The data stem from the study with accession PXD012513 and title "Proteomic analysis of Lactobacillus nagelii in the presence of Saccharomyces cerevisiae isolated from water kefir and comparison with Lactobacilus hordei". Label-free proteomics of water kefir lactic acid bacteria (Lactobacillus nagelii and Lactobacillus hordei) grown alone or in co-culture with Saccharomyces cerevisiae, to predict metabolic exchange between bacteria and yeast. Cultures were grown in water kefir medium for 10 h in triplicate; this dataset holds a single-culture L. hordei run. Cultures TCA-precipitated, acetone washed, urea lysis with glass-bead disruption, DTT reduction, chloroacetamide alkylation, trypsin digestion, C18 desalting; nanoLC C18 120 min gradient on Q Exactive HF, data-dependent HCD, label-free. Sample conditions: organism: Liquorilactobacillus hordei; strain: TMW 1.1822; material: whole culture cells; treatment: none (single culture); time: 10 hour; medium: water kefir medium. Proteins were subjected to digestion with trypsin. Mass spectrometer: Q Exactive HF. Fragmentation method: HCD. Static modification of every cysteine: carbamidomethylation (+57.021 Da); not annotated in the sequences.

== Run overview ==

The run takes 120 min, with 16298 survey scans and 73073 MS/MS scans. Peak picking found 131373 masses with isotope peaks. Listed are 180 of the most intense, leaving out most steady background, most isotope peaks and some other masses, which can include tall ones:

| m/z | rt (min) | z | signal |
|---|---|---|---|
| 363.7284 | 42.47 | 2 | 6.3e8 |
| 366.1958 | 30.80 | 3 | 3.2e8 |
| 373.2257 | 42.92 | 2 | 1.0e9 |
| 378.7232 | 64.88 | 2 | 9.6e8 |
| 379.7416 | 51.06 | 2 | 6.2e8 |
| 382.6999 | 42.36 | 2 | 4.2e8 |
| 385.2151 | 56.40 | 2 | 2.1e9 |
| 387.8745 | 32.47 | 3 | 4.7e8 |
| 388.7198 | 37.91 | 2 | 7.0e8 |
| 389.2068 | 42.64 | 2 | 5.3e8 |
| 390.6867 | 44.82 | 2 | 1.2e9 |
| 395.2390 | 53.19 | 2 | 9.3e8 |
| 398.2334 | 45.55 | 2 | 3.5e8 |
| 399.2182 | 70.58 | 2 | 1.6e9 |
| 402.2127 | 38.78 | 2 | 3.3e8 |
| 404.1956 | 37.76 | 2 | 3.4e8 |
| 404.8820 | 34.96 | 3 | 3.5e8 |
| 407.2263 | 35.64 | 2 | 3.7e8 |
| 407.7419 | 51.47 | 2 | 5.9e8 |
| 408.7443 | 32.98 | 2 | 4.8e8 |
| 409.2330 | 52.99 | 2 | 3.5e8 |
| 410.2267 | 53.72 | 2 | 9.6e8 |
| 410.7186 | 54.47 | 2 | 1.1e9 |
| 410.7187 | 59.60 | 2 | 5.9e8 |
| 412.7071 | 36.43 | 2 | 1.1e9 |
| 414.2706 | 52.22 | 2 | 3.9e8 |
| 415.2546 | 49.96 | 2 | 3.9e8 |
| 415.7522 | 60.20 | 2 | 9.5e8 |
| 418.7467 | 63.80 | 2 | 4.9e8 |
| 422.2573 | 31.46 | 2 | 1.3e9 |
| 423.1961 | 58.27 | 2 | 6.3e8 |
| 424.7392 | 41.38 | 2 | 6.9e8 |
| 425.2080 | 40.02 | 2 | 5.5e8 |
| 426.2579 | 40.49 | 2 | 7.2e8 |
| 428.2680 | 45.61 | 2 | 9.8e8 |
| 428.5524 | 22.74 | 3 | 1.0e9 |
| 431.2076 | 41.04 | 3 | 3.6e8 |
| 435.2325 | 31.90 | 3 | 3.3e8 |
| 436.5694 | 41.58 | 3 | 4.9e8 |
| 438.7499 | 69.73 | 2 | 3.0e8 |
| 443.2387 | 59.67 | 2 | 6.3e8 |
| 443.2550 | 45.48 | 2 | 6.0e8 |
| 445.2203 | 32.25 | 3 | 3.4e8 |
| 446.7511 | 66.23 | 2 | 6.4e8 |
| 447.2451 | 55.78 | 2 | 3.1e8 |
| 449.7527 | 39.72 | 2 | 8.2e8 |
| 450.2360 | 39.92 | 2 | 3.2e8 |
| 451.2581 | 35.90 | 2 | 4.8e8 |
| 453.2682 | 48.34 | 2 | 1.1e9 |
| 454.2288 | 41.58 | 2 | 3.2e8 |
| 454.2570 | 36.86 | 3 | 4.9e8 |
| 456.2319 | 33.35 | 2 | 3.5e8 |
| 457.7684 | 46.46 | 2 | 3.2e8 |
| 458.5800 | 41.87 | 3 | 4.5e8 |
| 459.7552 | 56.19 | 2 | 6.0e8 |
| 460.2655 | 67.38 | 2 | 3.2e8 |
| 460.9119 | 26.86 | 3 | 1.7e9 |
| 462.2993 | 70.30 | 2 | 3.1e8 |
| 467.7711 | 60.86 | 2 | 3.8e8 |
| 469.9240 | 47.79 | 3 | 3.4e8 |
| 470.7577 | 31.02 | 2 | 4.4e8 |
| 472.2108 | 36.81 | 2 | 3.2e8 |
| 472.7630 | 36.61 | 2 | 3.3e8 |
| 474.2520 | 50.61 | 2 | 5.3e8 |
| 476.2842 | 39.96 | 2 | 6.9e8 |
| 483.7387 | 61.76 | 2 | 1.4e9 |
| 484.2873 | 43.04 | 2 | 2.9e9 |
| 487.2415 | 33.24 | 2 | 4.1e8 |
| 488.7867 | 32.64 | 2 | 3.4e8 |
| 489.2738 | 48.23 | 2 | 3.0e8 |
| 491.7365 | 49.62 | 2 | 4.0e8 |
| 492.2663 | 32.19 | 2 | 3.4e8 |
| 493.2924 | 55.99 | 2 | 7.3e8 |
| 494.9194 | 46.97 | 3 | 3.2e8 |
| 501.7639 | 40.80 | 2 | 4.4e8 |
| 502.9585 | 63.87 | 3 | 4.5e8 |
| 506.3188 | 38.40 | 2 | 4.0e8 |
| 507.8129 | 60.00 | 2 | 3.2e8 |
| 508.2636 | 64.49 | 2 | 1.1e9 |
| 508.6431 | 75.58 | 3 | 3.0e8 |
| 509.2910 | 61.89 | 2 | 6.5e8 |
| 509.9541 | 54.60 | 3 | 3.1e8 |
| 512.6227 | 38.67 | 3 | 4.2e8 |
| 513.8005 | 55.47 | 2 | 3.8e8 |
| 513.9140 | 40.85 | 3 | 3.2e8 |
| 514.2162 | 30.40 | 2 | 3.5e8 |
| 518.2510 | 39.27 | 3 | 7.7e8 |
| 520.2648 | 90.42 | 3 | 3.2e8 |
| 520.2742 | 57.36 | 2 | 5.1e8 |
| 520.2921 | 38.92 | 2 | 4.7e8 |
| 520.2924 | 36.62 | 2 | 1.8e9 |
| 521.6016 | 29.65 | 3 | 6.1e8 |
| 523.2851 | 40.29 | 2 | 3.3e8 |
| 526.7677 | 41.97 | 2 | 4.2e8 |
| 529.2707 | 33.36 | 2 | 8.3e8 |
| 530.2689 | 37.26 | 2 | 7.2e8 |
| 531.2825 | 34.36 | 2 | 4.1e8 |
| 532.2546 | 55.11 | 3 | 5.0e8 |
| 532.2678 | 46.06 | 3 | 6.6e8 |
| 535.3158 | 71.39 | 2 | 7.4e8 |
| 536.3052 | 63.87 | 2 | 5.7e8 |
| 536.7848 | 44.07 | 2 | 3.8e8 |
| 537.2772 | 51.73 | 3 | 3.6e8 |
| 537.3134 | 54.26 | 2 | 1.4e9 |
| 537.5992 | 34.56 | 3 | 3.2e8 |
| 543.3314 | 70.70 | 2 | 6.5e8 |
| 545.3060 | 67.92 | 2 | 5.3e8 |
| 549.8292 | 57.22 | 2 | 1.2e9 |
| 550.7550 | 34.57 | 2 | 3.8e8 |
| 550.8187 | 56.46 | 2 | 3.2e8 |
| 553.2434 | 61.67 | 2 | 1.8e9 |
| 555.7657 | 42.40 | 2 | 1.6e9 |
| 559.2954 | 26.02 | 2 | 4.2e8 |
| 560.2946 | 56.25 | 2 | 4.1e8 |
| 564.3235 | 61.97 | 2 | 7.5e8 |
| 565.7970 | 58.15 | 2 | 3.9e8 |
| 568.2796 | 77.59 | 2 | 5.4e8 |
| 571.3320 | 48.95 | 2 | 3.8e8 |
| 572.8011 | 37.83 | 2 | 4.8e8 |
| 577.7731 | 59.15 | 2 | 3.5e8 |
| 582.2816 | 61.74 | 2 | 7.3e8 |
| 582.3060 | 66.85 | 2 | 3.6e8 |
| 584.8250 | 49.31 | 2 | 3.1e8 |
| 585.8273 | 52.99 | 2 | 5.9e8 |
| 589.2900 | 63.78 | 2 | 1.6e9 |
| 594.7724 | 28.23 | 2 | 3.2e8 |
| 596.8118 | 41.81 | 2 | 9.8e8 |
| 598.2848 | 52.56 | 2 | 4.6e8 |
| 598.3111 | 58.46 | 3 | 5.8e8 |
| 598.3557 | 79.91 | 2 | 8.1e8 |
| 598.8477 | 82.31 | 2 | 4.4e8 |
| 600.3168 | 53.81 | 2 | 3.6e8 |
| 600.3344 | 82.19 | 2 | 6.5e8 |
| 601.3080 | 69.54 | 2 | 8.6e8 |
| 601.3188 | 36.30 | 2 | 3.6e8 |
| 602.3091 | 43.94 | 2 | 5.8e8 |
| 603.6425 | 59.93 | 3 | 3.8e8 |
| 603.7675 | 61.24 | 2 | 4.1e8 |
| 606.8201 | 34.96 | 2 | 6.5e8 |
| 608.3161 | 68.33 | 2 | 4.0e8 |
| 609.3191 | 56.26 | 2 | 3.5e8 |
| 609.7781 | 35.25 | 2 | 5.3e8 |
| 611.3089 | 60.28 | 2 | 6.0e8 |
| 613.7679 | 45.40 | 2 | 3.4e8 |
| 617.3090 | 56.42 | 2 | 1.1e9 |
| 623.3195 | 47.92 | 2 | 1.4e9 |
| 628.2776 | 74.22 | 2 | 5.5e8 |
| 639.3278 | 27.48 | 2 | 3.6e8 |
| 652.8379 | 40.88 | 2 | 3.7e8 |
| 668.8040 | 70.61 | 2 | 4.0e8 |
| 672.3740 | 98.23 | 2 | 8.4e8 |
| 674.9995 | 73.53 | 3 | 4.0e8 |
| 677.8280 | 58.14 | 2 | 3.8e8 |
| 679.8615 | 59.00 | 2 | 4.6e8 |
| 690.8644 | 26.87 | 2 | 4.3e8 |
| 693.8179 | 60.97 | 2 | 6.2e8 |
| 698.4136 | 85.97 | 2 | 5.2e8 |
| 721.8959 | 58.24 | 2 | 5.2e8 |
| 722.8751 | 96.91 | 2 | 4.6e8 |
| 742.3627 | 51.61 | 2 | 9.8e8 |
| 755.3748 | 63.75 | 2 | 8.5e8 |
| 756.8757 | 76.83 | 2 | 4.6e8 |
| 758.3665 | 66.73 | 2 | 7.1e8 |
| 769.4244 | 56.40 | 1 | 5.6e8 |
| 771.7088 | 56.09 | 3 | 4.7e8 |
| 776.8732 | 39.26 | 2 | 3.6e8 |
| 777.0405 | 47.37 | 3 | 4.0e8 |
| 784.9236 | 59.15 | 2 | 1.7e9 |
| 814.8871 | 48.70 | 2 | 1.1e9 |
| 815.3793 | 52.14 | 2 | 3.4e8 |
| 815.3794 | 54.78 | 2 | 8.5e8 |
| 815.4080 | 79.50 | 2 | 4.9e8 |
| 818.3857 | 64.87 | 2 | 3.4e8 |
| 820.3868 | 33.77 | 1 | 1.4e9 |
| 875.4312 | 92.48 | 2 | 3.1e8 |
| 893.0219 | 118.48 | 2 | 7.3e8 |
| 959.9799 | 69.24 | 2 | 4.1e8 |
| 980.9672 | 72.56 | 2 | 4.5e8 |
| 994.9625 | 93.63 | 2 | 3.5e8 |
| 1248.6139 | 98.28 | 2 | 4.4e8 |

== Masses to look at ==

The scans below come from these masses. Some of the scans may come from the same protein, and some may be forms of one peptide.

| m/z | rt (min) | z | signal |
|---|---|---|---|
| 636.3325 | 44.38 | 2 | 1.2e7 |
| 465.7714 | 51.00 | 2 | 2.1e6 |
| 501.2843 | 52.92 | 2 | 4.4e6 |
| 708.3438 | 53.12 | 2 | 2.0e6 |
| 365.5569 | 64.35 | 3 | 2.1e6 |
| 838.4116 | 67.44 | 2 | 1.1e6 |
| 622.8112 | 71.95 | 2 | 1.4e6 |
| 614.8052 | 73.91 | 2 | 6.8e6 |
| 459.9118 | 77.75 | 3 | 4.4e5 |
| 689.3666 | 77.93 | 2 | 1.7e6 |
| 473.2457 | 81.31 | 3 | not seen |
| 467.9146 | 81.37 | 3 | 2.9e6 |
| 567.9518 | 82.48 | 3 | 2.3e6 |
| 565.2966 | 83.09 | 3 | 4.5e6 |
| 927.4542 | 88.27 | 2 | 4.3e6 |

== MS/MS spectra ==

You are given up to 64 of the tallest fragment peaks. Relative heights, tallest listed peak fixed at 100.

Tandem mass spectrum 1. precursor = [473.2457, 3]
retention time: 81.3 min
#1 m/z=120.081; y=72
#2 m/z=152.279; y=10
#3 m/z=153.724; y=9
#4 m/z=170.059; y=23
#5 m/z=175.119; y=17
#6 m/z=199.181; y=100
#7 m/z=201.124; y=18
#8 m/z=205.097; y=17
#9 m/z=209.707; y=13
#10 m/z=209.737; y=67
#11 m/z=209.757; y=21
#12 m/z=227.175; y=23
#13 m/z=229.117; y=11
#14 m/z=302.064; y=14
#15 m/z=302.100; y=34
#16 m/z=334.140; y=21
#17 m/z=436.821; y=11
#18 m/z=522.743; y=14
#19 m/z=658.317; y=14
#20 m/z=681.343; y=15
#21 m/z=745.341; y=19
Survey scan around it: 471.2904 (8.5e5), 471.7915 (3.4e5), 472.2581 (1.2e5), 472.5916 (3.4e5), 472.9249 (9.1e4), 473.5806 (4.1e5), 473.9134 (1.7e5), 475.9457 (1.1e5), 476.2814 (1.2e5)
Fragment ions: {"199.181": "a2", "120.081": "imm(F)", "227.175": "b2", "334.140": "internal FGE", "745.341": "y6", "201.124": "internal LS", "205.097": "internal FG", "175.119": "y1", "681.343": "y6-CH4SO", "658.317": "y5", "522.743": "y9^2"}
Candidate peptides:
  LLFGELSQM[Oxidation]HAR [probable, 90%]
Protein: Farnesyl pyrophosphate synthetase (BSQ49_11255, A0A3Q8CTL9, Liquorilactobacillus hordei)

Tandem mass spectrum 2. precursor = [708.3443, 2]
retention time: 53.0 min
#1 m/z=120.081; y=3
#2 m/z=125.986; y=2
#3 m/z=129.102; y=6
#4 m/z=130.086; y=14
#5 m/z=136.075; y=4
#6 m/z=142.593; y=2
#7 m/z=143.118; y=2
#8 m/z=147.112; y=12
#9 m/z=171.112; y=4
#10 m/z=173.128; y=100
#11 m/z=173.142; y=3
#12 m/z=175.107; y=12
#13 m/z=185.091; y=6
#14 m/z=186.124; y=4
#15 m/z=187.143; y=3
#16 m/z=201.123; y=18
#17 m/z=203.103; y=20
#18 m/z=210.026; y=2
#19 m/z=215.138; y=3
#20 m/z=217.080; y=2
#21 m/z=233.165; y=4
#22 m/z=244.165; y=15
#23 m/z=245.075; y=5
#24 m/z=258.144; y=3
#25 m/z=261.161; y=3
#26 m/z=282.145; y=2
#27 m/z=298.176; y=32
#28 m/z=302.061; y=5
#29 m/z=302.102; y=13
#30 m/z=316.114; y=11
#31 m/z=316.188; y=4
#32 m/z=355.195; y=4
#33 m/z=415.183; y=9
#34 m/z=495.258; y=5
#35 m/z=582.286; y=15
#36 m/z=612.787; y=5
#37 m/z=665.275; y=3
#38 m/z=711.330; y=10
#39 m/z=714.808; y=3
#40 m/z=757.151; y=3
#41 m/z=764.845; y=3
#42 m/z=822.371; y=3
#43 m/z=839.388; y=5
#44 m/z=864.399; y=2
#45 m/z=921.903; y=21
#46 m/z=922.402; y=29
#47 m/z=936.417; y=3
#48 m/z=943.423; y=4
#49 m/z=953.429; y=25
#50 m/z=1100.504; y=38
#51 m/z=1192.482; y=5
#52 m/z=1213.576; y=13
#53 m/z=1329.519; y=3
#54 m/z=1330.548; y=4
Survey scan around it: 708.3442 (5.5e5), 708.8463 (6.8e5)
Fragment ions: {"1100.504": "y9", "298.176": "b3-H2O", "953.429": "y8", "203.103": "b2", "582.286": "y5", "130.086": "y1-NH3", "1213.576": "y10", "175.107": "a2", "147.112": "y1", "711.330": "y6", "185.091": "b2-H2O", "129.102": "y1-H2O", "495.258": "y4", "839.388": "y7", "316.188": "b3", "233.165": "internal IF-CO", "136.075": "imm(Y)", "120.081": "imm(F)", "258.144": "y2-NH3", "936.417": "y8-NH3", "215.138": "internal TI", "261.161": "internal IF", "822.371": "y7-NH3", "187.143": "internal TI-CO", "217.080": "internal ES"}
Candidate peptides:
  TTIFNQESGYQK [secure, 99%]
Protein: tRNA pseudouridine synthase B (truB, A0A3S6QUL8, Liquorilactobacillus hordei)

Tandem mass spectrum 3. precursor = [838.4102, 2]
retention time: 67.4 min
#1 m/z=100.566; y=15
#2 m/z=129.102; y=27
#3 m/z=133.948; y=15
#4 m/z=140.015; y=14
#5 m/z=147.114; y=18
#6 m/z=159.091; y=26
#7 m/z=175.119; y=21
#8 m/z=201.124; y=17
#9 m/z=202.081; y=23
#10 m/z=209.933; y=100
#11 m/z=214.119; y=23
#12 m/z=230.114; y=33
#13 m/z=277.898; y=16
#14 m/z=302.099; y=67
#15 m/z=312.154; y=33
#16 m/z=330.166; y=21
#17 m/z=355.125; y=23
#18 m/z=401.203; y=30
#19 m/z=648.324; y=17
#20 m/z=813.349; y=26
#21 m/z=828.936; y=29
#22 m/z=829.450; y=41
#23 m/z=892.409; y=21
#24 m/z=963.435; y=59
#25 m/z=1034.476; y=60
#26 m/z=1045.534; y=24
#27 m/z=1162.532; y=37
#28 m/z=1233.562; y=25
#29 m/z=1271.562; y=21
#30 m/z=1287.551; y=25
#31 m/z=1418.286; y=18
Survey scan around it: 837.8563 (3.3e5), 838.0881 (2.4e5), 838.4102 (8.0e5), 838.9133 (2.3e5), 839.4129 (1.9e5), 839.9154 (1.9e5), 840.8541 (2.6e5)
Fragment ions: {"302.099": "internal EDG", "1034.476": "y10", "963.435": "y9", "1162.532": "y11", "312.154": "b3-H2O", "401.203": "internal SELA", "1233.562": "y12", "175.119": "y1", "330.166": "b3", "892.409": "y8", "648.324": "y6", "201.124": "b2"}
Candidate peptides:
  ISELAQAAEDGSLESR [secure, 99%]
Protein: tRNA pseudouridine synthase B (truB, A0A3S6QUL8, Liquorilactobacillus hordei)

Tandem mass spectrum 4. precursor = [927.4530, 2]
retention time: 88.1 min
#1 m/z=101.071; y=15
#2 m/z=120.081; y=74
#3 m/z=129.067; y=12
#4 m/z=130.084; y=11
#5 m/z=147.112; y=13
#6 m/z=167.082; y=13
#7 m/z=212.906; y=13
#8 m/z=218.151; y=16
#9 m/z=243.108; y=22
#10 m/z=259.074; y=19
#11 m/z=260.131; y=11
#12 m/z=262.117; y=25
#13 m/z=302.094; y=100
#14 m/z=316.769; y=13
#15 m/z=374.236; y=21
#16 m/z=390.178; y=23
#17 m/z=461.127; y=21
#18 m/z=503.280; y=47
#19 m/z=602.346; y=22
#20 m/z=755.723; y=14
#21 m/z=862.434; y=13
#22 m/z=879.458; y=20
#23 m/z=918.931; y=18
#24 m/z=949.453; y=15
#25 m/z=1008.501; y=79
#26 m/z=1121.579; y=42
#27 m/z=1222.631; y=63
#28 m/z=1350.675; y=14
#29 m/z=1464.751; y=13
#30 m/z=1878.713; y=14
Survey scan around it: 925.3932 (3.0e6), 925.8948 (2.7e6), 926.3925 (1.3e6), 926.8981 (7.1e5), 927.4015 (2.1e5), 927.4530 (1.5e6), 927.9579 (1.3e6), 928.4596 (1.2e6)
Fragment ions: {"1008.501": "y8", "120.081": "imm(F)", "1222.631": "y10", "503.280": "y4", "1121.579": "y9", "262.117": "b2", "390.178": "b3", "243.108": "internal NQ", "602.346": "y5", "374.236": "y3", "879.458": "y7", "918.931": "parent-NH3^2", "101.071": "imm(Q)", "1350.675": "y11", "1464.751": "y12", "147.112": "y1", "862.434": "y7-NH3", "130.084": "y1-NH3"}
Candidate peptides:
  FNQNQTIENYVENIK [secure, 99%]
Protein: Farnesyl pyrophosphate synthetase (BSQ49_11255, A0A3Q8CTL9, Liquorilactobacillus hordei)

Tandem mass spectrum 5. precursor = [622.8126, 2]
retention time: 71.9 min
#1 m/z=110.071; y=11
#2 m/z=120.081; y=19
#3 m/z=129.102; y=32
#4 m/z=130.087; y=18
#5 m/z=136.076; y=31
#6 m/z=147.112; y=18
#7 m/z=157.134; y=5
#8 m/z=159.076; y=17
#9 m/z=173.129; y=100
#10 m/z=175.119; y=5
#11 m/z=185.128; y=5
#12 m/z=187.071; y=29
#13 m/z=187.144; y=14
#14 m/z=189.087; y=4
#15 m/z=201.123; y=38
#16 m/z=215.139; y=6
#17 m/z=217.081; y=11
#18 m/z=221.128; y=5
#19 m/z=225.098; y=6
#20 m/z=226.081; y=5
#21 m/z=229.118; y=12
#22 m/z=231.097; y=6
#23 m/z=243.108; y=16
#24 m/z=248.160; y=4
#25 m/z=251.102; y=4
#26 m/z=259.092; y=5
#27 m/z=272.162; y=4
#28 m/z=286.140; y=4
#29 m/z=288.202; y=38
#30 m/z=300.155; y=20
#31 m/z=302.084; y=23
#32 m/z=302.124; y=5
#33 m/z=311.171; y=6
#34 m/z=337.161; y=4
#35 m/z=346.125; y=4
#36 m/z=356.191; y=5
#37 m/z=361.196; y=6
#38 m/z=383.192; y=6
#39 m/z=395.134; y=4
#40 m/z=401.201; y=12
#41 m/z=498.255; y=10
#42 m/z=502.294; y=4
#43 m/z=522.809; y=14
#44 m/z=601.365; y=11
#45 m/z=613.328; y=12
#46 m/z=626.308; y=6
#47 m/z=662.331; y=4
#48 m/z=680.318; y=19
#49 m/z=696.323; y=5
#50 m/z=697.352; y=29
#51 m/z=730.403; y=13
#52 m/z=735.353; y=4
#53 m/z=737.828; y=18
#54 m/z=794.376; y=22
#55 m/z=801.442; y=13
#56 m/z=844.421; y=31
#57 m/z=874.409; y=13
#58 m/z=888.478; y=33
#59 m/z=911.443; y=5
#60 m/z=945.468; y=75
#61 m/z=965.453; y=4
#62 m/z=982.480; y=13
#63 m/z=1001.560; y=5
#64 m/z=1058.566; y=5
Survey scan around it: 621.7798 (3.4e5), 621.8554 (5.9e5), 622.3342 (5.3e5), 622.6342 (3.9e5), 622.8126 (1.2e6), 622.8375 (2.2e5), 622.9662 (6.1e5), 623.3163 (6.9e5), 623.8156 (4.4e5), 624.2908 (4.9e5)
Fragment ions: {"945.468": "y8", "129.102": "y1-H2O", "844.421": "y7", "136.076": "imm(Y)", "697.352": "y6", "187.071": "b2", "300.155": "b3", "120.081": "imm(F)", "680.318": "y6-NH3", "147.112": "y1", "130.087": "y1-NH3", "159.076": "a2", "401.201": "b4", "498.255": "y4", "383.192": "b4-H2O", "626.308": "y5", "248.160": "y2", "272.162": "a3"}
Candidate peptides:
  DAITFAQSYTK [secure, 99%]
Protein: Farnesyl pyrophosphate synthetase (BSQ49_11255, A0A3Q8CTL9, Liquorilactobacillus hordei)

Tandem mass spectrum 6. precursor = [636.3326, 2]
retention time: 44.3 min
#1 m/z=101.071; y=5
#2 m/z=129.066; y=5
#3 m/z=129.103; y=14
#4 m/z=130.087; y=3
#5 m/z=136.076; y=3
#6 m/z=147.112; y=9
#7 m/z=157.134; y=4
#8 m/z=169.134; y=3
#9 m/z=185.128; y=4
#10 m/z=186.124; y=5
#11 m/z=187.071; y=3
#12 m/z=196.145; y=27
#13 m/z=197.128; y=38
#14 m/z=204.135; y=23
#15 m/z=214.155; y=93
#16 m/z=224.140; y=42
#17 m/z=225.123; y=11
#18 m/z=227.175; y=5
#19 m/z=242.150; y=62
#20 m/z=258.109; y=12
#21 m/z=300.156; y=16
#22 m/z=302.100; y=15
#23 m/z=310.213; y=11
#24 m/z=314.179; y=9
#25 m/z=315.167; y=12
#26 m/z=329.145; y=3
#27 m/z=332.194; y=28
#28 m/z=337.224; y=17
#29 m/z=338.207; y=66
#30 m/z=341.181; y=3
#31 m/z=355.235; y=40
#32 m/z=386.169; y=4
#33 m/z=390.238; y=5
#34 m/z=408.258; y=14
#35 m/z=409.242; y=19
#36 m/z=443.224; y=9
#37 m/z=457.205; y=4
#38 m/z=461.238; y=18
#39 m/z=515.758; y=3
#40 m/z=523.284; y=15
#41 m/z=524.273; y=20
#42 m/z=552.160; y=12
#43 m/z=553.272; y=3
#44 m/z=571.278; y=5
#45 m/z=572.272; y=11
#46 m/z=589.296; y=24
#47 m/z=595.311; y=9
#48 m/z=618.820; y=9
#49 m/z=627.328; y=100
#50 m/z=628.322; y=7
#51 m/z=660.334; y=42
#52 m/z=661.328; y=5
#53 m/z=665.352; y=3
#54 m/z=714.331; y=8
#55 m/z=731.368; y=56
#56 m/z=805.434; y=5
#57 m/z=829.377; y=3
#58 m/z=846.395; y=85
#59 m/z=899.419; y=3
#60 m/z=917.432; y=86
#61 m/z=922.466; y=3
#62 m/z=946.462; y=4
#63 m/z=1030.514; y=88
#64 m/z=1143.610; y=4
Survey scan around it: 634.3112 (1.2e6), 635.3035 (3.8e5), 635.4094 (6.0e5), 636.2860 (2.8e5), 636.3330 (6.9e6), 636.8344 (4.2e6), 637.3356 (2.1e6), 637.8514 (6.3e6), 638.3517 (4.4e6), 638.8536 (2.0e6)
Fragment ions: {"627.328": "parent-H2O^2", "214.155": "a2", "1030.514": "y10", "917.432": "y9", "846.395": "y8", "338.207": "b3-NH3", "242.150": "b2", "731.368": "y7", "660.334": "y6", "224.140": "b2-H2O", "355.235": "b3", "332.194": "y3", "589.296": "y5", "204.135": "y2", "524.273": "b5-NH3", "409.242": "b4-NH3", "461.238": "y4", "337.224": "b3-H2O", "300.156": "internal LAD", "523.284": "b5-H2O", "408.258": "b4-H2O", "129.103": "y1-H2O", "258.109": "internal QE", "315.167": "y3-NH3", "225.123": "b2-NH3", "572.272": "y5-NH3", "595.311": "b6-NH3", "147.112": "y1", "443.224": "y4-H2O", "101.071": "a1", "227.175": "internal LL", "186.124": "y2-H2O", "571.278": "y5-H2O", "185.128": "internal LA", "1143.610": "y11", "386.169": "internal QEQ", "457.205": "internal AQEQ", "157.134": "internal LA-CO", "922.466": "b9-H2O", "899.419": "y9-H2O", "187.071": "internal AD", "515.758": "y10^2", "829.377": "y8-NH3", "329.145": "internal AQE", "130.087": "y1-NH3"}
Candidate peptides:
  QLLADAAQEQGK [secure, 99%]
Protein: Farnesyl pyrophosphate synthetase (BSQ49_11255, A0A3Q8CTL9, Liquorilactobacillus hordei)

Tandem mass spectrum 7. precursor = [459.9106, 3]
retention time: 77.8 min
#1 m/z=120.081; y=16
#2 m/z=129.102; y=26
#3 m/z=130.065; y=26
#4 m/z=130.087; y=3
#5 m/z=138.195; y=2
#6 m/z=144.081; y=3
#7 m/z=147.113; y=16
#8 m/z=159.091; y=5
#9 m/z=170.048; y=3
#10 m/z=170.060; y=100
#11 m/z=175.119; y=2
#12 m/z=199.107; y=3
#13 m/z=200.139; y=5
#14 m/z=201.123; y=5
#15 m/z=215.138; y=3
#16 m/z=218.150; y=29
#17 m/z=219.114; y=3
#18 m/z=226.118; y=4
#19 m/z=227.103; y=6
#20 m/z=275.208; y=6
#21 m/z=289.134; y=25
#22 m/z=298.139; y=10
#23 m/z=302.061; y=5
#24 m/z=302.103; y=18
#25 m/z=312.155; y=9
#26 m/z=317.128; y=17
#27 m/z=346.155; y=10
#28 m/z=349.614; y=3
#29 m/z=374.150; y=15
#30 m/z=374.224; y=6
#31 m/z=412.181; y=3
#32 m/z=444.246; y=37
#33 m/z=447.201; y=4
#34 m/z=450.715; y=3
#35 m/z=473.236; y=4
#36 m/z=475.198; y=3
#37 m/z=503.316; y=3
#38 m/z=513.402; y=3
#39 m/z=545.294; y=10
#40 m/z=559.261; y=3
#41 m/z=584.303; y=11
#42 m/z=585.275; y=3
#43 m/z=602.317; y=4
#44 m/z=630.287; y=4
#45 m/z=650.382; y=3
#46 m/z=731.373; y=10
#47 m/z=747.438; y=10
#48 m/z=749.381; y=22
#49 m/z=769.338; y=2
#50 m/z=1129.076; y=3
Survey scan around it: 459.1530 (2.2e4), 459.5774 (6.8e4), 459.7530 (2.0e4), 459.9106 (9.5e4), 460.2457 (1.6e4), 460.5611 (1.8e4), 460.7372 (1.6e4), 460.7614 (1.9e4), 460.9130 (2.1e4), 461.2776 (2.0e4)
Fragment ions: {"129.102": "y1-H2O", "147.113": "y1", "120.081": "imm(F)", "747.438": "y6", "275.208": "y2", "374.224": "y6^2", "630.287": "b6", "130.087": "y1-NH3", "412.181": "b4", "650.382": "y5", "503.316": "y4"}
Candidate peptides:
  DPQAFAPFLDKK picked at isotope +1 [probable, 90%]
Protein: Farnesyl pyrophosphate synthetase (BSQ49_11255, A0A3Q8CTL9, Liquorilactobacillus hordei)

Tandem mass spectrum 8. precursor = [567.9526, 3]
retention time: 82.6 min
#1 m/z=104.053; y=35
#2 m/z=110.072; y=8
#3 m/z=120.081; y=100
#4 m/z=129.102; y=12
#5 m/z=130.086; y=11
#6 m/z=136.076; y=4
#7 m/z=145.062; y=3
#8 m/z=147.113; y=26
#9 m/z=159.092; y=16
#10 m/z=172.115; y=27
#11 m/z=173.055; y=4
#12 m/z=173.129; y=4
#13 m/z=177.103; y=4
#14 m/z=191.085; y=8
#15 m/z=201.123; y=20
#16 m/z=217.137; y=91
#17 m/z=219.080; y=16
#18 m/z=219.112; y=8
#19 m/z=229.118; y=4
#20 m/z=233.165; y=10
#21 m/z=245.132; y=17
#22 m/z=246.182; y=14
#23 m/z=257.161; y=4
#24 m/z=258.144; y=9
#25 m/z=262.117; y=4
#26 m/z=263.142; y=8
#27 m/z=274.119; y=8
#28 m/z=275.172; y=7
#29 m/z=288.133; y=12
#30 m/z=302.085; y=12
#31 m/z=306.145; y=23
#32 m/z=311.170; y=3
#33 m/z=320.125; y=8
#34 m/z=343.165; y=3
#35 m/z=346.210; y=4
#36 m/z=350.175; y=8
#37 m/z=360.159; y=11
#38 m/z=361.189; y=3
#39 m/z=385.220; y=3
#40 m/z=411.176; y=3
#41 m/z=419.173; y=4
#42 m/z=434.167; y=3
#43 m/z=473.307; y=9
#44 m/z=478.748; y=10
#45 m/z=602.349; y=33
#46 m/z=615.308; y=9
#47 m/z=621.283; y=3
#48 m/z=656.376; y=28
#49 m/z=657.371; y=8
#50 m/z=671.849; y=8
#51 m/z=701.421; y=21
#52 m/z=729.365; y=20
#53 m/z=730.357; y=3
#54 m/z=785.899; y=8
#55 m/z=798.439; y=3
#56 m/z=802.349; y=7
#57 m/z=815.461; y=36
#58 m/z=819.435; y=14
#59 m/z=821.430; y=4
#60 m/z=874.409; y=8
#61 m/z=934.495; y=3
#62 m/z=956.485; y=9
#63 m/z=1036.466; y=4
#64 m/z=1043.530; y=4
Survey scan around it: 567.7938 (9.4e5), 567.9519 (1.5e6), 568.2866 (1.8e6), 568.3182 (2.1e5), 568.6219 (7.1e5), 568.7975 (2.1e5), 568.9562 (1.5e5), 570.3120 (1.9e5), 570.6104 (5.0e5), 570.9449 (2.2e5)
Fragment ions: {"217.137": "a2", "104.053": "imm(M)", "656.376": "y6", "147.113": "y1", "201.123": "internal LD-CO", "729.365": "y12^2", "245.132": "b2", "159.092": "imm(W)", "819.435": "y7", "129.102": "y1-H2O", "360.159": "b3", "130.086": "y1-NH3", "478.748": "y8^2", "615.308": "y10^2", "258.144": "y2-NH3", "956.485": "y8", "110.072": "imm(H)", "785.899": "y13^2", "671.849": "y11^2", "274.119": "internal WS", "275.172": "y2", "257.161": "y2-H2O", "1043.530": "y9", "346.210": "y3", "136.076": "imm(Y)", "229.118": "internal LD", "411.176": "internal WSH", "311.170": "internal PNV"}
Candidate peptides:
  MLDIWSHYPNVAQK [secure, 99%]
Protein: Farnesyl pyrophosphate synthetase (BSQ49_11255, A0A3Q8CTL9, Liquorilactobacillus hordei)
Probable second peptide in the scan: DGFNVENIVK (2+), giving b2 173.055, y2 246.182, b3 320.125, b4 434.167, y4 473.307, y5 602.349, y6 701.421, y7 815.461

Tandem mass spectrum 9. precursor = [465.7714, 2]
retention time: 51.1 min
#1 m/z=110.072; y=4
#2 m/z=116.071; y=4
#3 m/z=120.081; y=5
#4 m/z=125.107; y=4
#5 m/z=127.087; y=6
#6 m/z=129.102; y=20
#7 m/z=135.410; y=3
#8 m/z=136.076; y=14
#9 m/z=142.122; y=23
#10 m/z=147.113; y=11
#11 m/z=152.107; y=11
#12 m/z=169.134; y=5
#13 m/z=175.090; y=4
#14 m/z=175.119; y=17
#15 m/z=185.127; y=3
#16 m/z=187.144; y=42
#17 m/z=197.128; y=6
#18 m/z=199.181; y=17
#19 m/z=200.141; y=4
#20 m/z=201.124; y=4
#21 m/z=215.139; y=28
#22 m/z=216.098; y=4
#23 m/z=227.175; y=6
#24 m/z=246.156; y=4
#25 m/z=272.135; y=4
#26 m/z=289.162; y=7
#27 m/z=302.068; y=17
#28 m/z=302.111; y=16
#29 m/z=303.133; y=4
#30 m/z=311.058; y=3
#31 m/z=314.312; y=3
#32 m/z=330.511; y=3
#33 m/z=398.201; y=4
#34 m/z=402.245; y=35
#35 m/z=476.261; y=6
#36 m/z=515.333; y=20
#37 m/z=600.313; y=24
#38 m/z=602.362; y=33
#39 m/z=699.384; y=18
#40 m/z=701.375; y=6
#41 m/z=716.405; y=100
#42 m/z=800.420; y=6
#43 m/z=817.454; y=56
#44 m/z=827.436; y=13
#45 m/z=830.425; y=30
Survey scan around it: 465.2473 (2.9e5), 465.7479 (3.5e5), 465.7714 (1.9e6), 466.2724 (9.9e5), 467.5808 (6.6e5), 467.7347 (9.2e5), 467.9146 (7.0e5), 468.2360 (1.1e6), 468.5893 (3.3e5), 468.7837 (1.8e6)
Fragment ions: {"716.405": "y6", "817.454": "y7", "187.144": "a2", "402.245": "y3", "602.362": "y5", "215.139": "b2", "515.333": "y4", "699.384": "y6-NH3", "175.119": "y1", "199.181": "internal LL-CO", "289.162": "y2", "800.420": "y7-NH3", "227.175": "internal LL", "197.128": "b2-H2O", "201.124": "internal SL", "398.201": "b4-H2O", "272.135": "y2-NH3", "216.098": "internal TN", "303.133": "internal TNS"}
Candidate peptides:
  LTNSLLNR [secure, 99%]
Protein: Farnesyl pyrophosphate synthetase (BSQ49_11255, A0A3Q8CTL9, Liquorilactobacillus hordei)

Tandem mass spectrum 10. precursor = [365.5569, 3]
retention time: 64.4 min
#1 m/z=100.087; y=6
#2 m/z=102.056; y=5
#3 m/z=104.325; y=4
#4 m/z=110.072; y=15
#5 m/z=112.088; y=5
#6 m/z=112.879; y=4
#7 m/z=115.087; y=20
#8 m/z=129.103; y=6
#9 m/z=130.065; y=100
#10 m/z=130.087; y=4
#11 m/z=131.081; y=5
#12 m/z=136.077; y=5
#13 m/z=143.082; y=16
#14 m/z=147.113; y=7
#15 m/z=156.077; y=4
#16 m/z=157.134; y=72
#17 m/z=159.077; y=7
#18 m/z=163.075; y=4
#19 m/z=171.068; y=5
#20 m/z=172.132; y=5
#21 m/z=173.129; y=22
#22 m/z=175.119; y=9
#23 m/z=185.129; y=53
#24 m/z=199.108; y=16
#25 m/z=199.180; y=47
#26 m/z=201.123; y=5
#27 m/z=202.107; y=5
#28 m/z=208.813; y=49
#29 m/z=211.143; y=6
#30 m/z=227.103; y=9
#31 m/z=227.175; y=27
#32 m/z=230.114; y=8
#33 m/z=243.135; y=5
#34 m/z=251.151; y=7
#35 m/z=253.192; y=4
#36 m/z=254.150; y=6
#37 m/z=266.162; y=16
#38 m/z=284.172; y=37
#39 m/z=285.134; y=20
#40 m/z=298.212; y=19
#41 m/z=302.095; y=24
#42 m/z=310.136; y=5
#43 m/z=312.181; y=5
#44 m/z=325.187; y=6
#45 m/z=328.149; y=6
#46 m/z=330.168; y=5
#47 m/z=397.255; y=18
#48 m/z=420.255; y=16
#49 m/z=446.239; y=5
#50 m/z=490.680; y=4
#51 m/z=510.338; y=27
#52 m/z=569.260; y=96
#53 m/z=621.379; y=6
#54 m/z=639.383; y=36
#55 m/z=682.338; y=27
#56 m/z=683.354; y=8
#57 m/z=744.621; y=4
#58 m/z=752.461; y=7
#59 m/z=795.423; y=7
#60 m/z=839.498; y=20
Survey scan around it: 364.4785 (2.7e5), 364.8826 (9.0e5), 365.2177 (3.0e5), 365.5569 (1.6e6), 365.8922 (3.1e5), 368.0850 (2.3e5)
Fragment ions: {"157.134": "a2", "185.129": "b2", "284.172": "y2", "639.383": "y5", "510.338": "y4", "839.498": "y7", "397.255": "y3", "420.255": "y7^2", "266.162": "y2-H2O", "110.072": "imm(H)", "230.114": "internal AAS", "147.113": "y1", "752.461": "y6", "129.103": "y1-H2O", "325.187": "b4-H2O", "330.168": "internal SLE", "102.056": "imm(E)", "130.087": "y1-NH3"}
Candidate peptides:
  IAASLEILHK [secure, 99%]
Protein: Farnesyl pyrophosphate synthetase (BSQ49_11255, A0A3Q8CTL9, Liquorilactobacillus hordei)

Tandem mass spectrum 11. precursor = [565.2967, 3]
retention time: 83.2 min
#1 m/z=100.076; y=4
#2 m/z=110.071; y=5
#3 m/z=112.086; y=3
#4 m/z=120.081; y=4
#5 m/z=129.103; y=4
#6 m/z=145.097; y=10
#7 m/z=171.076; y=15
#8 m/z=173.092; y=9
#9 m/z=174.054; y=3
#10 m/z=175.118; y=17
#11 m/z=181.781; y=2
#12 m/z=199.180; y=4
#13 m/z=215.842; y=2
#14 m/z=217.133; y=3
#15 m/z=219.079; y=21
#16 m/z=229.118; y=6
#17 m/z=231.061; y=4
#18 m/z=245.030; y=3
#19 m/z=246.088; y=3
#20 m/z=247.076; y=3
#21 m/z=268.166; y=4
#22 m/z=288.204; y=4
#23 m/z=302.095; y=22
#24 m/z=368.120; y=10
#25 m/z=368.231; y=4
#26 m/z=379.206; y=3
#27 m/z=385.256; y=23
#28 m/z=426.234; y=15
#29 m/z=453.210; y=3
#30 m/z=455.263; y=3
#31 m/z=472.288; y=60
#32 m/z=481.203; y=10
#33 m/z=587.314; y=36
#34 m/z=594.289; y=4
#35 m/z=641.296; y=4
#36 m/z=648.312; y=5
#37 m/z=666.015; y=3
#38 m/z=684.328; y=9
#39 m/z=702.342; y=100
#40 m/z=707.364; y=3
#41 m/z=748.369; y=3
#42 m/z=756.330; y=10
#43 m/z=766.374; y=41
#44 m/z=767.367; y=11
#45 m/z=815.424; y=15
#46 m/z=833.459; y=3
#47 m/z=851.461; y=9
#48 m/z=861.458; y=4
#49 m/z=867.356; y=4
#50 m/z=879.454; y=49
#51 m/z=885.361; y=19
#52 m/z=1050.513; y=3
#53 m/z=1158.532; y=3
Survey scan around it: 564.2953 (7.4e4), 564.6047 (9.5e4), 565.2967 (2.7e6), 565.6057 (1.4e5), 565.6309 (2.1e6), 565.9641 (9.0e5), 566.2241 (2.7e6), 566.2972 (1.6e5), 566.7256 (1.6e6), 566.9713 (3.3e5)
Fragment ions: {"702.342": "y6", "472.288": "y4", "879.454": "b8", "766.374": "b7", "587.314": "y5", "385.256": "y3", "175.118": "y1", "815.424": "y7", "481.203": "internal IHDD", "368.120": "internal HDD", "145.097": "a2", "851.461": "a8", "173.092": "b2", "684.328": "y6-H2O", "229.118": "internal DI", "110.071": "imm(H)", "648.312": "y11^2", "268.166": "b3-H2O", "231.061": "internal DD", "288.204": "y2", "368.231": "y3-NH3", "748.369": "b7-H2O", "455.263": "y4-NH3", "112.086": "imm(R-NH3)"}
Candidate peptides:
  ATLIHDDIIDDSPLR [secure, 99%]
Protein: Farnesyl pyrophosphate synthetase (BSQ49_11255, A0A3Q8CTL9, Liquorilactobacillus hordei)

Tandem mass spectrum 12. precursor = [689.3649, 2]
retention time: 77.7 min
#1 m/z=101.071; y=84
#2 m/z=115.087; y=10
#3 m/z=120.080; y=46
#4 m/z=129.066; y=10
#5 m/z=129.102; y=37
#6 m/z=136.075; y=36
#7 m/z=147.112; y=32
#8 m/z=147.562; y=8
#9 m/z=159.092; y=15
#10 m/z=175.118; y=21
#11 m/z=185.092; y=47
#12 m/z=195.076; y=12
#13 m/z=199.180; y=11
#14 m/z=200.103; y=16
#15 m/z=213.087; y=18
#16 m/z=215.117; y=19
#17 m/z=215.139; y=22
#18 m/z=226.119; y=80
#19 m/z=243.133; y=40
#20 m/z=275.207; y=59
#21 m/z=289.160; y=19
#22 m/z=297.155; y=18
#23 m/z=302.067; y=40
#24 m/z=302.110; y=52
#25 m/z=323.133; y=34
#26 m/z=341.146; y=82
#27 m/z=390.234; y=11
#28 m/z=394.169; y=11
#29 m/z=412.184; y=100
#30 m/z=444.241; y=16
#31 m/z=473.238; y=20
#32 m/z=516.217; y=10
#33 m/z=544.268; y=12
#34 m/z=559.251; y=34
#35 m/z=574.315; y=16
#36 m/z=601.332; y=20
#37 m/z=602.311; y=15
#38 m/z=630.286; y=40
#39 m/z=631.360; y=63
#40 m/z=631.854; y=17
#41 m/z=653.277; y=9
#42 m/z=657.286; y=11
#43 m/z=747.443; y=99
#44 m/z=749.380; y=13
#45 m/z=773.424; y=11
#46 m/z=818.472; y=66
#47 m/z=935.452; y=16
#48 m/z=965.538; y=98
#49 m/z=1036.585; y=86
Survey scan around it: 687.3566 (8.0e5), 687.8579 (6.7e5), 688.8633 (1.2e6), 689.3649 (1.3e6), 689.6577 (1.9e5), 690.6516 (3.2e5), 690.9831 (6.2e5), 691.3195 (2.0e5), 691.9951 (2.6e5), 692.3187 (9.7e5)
Fragment ions: {"412.184": "b4", "747.443": "y6", "965.538": "y8", "1036.585": "y9", "101.071": "imm(Q)", "341.146": "b3", "226.119": "internal PQ", "818.472": "y7", "631.360": "y11^2", "275.207": "y2", "185.092": "a2", "120.080": "imm(F)", "630.286": "b6", "129.102": "y1-H2O", "559.251": "b5", "323.133": "b3-H2O", "147.112": "y1", "473.238": "internal PFLD", "601.332": "internal PFLDK", "213.087": "b2", "297.155": "internal PQA", "200.103": "internal QA", "574.315": "y10-NH3^2", "195.076": "b2-H2O", "390.234": "y3", "394.169": "b4-H2O"}
Candidate peptides:
  DPQAFAPFLDKK picked at isotope +1 [secure, 99%]
Protein: Farnesyl pyrophosphate synthetase (BSQ49_11255, A0A3Q8CTL9, Liquorilactobacillus hordei)

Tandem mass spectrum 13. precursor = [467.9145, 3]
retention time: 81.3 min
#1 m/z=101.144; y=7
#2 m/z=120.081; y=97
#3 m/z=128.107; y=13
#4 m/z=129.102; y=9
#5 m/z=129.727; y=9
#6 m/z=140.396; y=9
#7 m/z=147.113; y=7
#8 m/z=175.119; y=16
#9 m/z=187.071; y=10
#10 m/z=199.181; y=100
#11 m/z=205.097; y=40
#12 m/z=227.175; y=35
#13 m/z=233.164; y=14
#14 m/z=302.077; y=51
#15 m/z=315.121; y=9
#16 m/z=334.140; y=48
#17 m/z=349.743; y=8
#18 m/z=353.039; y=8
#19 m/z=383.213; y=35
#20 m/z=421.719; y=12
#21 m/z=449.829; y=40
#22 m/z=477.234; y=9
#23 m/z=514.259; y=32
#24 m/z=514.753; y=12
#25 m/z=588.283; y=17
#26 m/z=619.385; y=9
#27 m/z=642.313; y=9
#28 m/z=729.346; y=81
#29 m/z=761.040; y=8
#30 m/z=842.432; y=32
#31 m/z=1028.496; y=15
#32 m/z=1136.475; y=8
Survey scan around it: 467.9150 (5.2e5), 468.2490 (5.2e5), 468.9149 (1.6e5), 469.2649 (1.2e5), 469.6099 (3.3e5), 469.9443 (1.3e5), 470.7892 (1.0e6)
Compared with scan 1, this peptide measures about 15.99 Da lighter. Shared peaks include that scan's b2 and y1. Shifted by that mass, divided by the ion's charge: that scan's y5 to 642.313, y6 to 729.346, y9^2 to 514.753.
Fragment ions: {"199.181": "a2", "120.081": "imm(F)", "729.346": "y6", "334.140": "internal FGE", "205.097": "internal FG", "383.213": "y3", "227.175": "b2", "842.432": "y7", "514.259": "y4", "588.283": "y10^2", "175.119": "y1", "1028.496": "y9", "514.753": "y9^2", "421.719": "y7^2", "187.071": "internal GE", "477.234": "y8-H2O^2", "642.313": "y5"}
Candidate peptides:
  LLFGELSQMHAR [secure, 99%]
Protein: Farnesyl pyrophosphate synthetase (BSQ49_11255, A0A3Q8CTL9, Liquorilactobacillus hordei)

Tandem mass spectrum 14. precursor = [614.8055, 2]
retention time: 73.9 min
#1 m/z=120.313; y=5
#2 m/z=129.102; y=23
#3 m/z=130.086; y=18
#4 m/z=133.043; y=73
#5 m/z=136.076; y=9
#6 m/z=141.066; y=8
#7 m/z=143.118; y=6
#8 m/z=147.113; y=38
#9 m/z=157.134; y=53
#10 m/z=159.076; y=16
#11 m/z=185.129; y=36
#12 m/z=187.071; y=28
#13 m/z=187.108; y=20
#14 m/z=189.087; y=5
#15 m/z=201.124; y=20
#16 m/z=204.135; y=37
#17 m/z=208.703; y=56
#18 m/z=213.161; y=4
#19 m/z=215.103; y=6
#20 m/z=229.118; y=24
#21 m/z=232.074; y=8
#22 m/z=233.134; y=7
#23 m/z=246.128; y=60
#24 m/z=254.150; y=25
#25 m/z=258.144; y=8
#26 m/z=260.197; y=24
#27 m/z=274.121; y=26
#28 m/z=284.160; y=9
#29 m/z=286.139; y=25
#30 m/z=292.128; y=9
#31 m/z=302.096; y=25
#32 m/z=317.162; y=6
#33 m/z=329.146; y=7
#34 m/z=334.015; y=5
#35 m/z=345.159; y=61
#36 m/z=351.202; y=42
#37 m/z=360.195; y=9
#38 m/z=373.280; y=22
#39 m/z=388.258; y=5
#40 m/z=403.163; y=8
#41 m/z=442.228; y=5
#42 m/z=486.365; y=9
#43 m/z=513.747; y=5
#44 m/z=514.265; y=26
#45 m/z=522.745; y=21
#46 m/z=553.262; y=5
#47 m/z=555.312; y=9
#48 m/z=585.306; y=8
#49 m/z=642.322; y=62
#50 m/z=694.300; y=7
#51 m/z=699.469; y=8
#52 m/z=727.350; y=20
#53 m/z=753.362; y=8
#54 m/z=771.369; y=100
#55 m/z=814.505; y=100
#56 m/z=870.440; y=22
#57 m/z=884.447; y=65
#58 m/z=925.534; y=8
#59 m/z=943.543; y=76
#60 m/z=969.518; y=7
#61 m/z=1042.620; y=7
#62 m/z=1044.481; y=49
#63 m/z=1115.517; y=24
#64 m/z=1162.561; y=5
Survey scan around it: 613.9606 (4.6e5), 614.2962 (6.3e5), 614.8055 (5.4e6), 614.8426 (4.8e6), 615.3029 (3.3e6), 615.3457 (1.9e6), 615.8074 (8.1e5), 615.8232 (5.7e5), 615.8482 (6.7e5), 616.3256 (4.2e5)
Fragment ions: {"771.369": "y7", "133.043": "imm(C(cam))", "884.447": "y8", "642.322": "y6", "345.159": "b3", "246.128": "internal CL-CO", "157.134": "a2", "1044.481": "y9", "351.202": "y3", "147.113": "y1", "204.135": "y2", "185.129": "b2", "187.071": "internal EG", "274.121": "internal CL", "514.265": "y4", "1115.517": "y10", "129.102": "y1-H2O", "522.745": "y9^2", "187.108": "y2-NH3", "130.086": "y1-NH3", "159.076": "internal EG-CO", "292.128": "internal GAY", "136.076": "imm(Y)", "585.306": "y5", "232.074": "internal AC", "403.163": "internal CLE", "753.362": "y7-H2O", "317.162": "a3", "513.747": "y9-H2O^2"}
Candidate peptides:
  LACLEGAYFGK [secure, 99%]
Protein: Farnesyl pyrophosphate synthetase (BSQ49_11255, A0A3Q8CTL9, Liquorilactobacillus hordei)

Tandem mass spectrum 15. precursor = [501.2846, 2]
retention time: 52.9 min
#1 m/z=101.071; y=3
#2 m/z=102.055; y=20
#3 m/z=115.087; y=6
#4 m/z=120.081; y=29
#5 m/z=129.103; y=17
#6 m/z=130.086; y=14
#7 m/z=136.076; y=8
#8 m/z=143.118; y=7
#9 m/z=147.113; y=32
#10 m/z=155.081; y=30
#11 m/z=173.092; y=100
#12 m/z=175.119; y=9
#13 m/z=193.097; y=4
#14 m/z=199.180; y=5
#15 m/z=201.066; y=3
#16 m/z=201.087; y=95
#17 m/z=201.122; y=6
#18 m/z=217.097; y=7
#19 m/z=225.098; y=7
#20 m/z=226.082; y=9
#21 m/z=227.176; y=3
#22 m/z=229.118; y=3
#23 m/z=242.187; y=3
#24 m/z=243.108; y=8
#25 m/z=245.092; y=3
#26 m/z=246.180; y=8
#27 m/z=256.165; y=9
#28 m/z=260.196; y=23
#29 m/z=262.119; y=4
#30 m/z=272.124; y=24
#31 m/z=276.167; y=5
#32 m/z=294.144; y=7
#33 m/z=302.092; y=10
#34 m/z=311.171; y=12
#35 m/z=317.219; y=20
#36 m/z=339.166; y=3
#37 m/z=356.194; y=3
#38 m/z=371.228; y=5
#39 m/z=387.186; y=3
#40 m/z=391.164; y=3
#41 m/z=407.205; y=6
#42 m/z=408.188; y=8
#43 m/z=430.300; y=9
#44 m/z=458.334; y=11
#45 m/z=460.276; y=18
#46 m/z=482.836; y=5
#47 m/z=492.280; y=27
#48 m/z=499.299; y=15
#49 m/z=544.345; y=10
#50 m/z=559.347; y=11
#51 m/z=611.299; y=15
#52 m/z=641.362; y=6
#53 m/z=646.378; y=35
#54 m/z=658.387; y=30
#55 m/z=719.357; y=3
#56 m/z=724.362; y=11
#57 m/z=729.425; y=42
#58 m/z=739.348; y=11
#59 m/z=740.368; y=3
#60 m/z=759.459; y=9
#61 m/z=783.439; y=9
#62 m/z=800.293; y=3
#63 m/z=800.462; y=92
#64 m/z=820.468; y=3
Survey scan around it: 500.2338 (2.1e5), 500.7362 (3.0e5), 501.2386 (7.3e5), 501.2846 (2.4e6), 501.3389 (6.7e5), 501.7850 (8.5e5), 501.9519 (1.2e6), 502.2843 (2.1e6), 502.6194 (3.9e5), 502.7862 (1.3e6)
Fragment ions: {"646.378": "y6", "147.113": "y1", "492.280": "parent-H2O^2", "260.196": "y2", "102.055": "imm(E)", "460.276": "y4", "129.103": "y1-H2O", "130.086": "y1-NH3", "559.347": "y5", "724.362": "b7-H2O", "759.459": "y7", "226.082": "b2-NH3", "243.108": "b2", "225.098": "b2-H2O", "371.228": "y3-H2O", "356.194": "b3", "101.071": "a1", "242.187": "y2-H2O", "387.186": "internal SVAE", "339.166": "b3-NH3"}
Candidate peptides:
  QNISVAEIK [secure, 99%]
Protein: Farnesyl pyrophosphate synthetase (BSQ49_11255, A0A3Q8CTL9, Liquorilactobacillus hordei)

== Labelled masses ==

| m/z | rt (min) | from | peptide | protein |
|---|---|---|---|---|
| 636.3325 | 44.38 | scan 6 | QLLADAAQEQGK | Farnesyl pyrophosphate synthetase (A0A3Q8CTL9) |
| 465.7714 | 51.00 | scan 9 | LTNSLLNR | Farnesyl pyrophosphate synthetase (A0A3Q8CTL9) |
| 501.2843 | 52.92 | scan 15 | QNISVAEIK | Farnesyl pyrophosphate synthetase (A0A3Q8CTL9) |
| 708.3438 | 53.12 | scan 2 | TTIFNQESGYQK | truB |
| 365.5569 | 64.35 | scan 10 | IAASLEILHK | Farnesyl pyrophosphate synthetase (A0A3Q8CTL9) |
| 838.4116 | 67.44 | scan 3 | ISELAQAAEDGSLESR | truB |
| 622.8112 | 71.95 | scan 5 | DAITFAQSYTK | Farnesyl pyrophosphate synthetase (A0A3Q8CTL9) |
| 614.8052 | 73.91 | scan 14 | LACLEGAYFGK | Farnesyl pyrophosphate synthetase (A0A3Q8CTL9) |
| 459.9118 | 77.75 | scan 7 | DPQAFAPFLDKK picked at isotope +1 | Farnesyl pyrophosphate synthetase (A0A3Q8CTL9) |
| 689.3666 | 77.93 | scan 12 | DPQAFAPFLDKK picked at isotope +1 | Farnesyl pyrophosphate synthetase (A0A3Q8CTL9) |
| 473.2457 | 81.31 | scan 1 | LLFGELSQM[Oxidation]HAR | Farnesyl pyrophosphate synthetase (A0A3Q8CTL9) |
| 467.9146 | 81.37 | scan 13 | LLFGELSQMHAR | Farnesyl pyrophosphate synthetase (A0A3Q8CTL9) |
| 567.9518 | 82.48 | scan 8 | MLDIWSHYPNVAQK | Farnesyl pyrophosphate synthetase (A0A3Q8CTL9) |
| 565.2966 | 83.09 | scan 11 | ATLIHDDIIDDSPLR | Farnesyl pyrophosphate synthetase (A0A3Q8CTL9) |
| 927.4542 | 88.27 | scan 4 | FNQNQTIENYVENIK | Farnesyl pyrophosphate synthetase (A0A3Q8CTL9) |

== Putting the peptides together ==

- Scans 1, 4, 5, 6, 7, 8, 9, 10, 11, 12, 13, 14 and 15: 11 peptides of Farnesyl pyrophosphate synthetase (BSQ49_11255, A0A3Q8CTL9, Liquorilactobacillus hordei). These scans cover residues 1-14, 35-46, 73-97, 147-173, 182-192, 252-272, 286-296 and 317-324 of its 326 residues.
- Scans 2 and 3: 2 peptides of tRNA pseudouridine synthase B (truB, A0A3S6QUL8, Liquorilactobacillus hordei). These scans cover residues 155-166 and 215-230 of its 304 residues.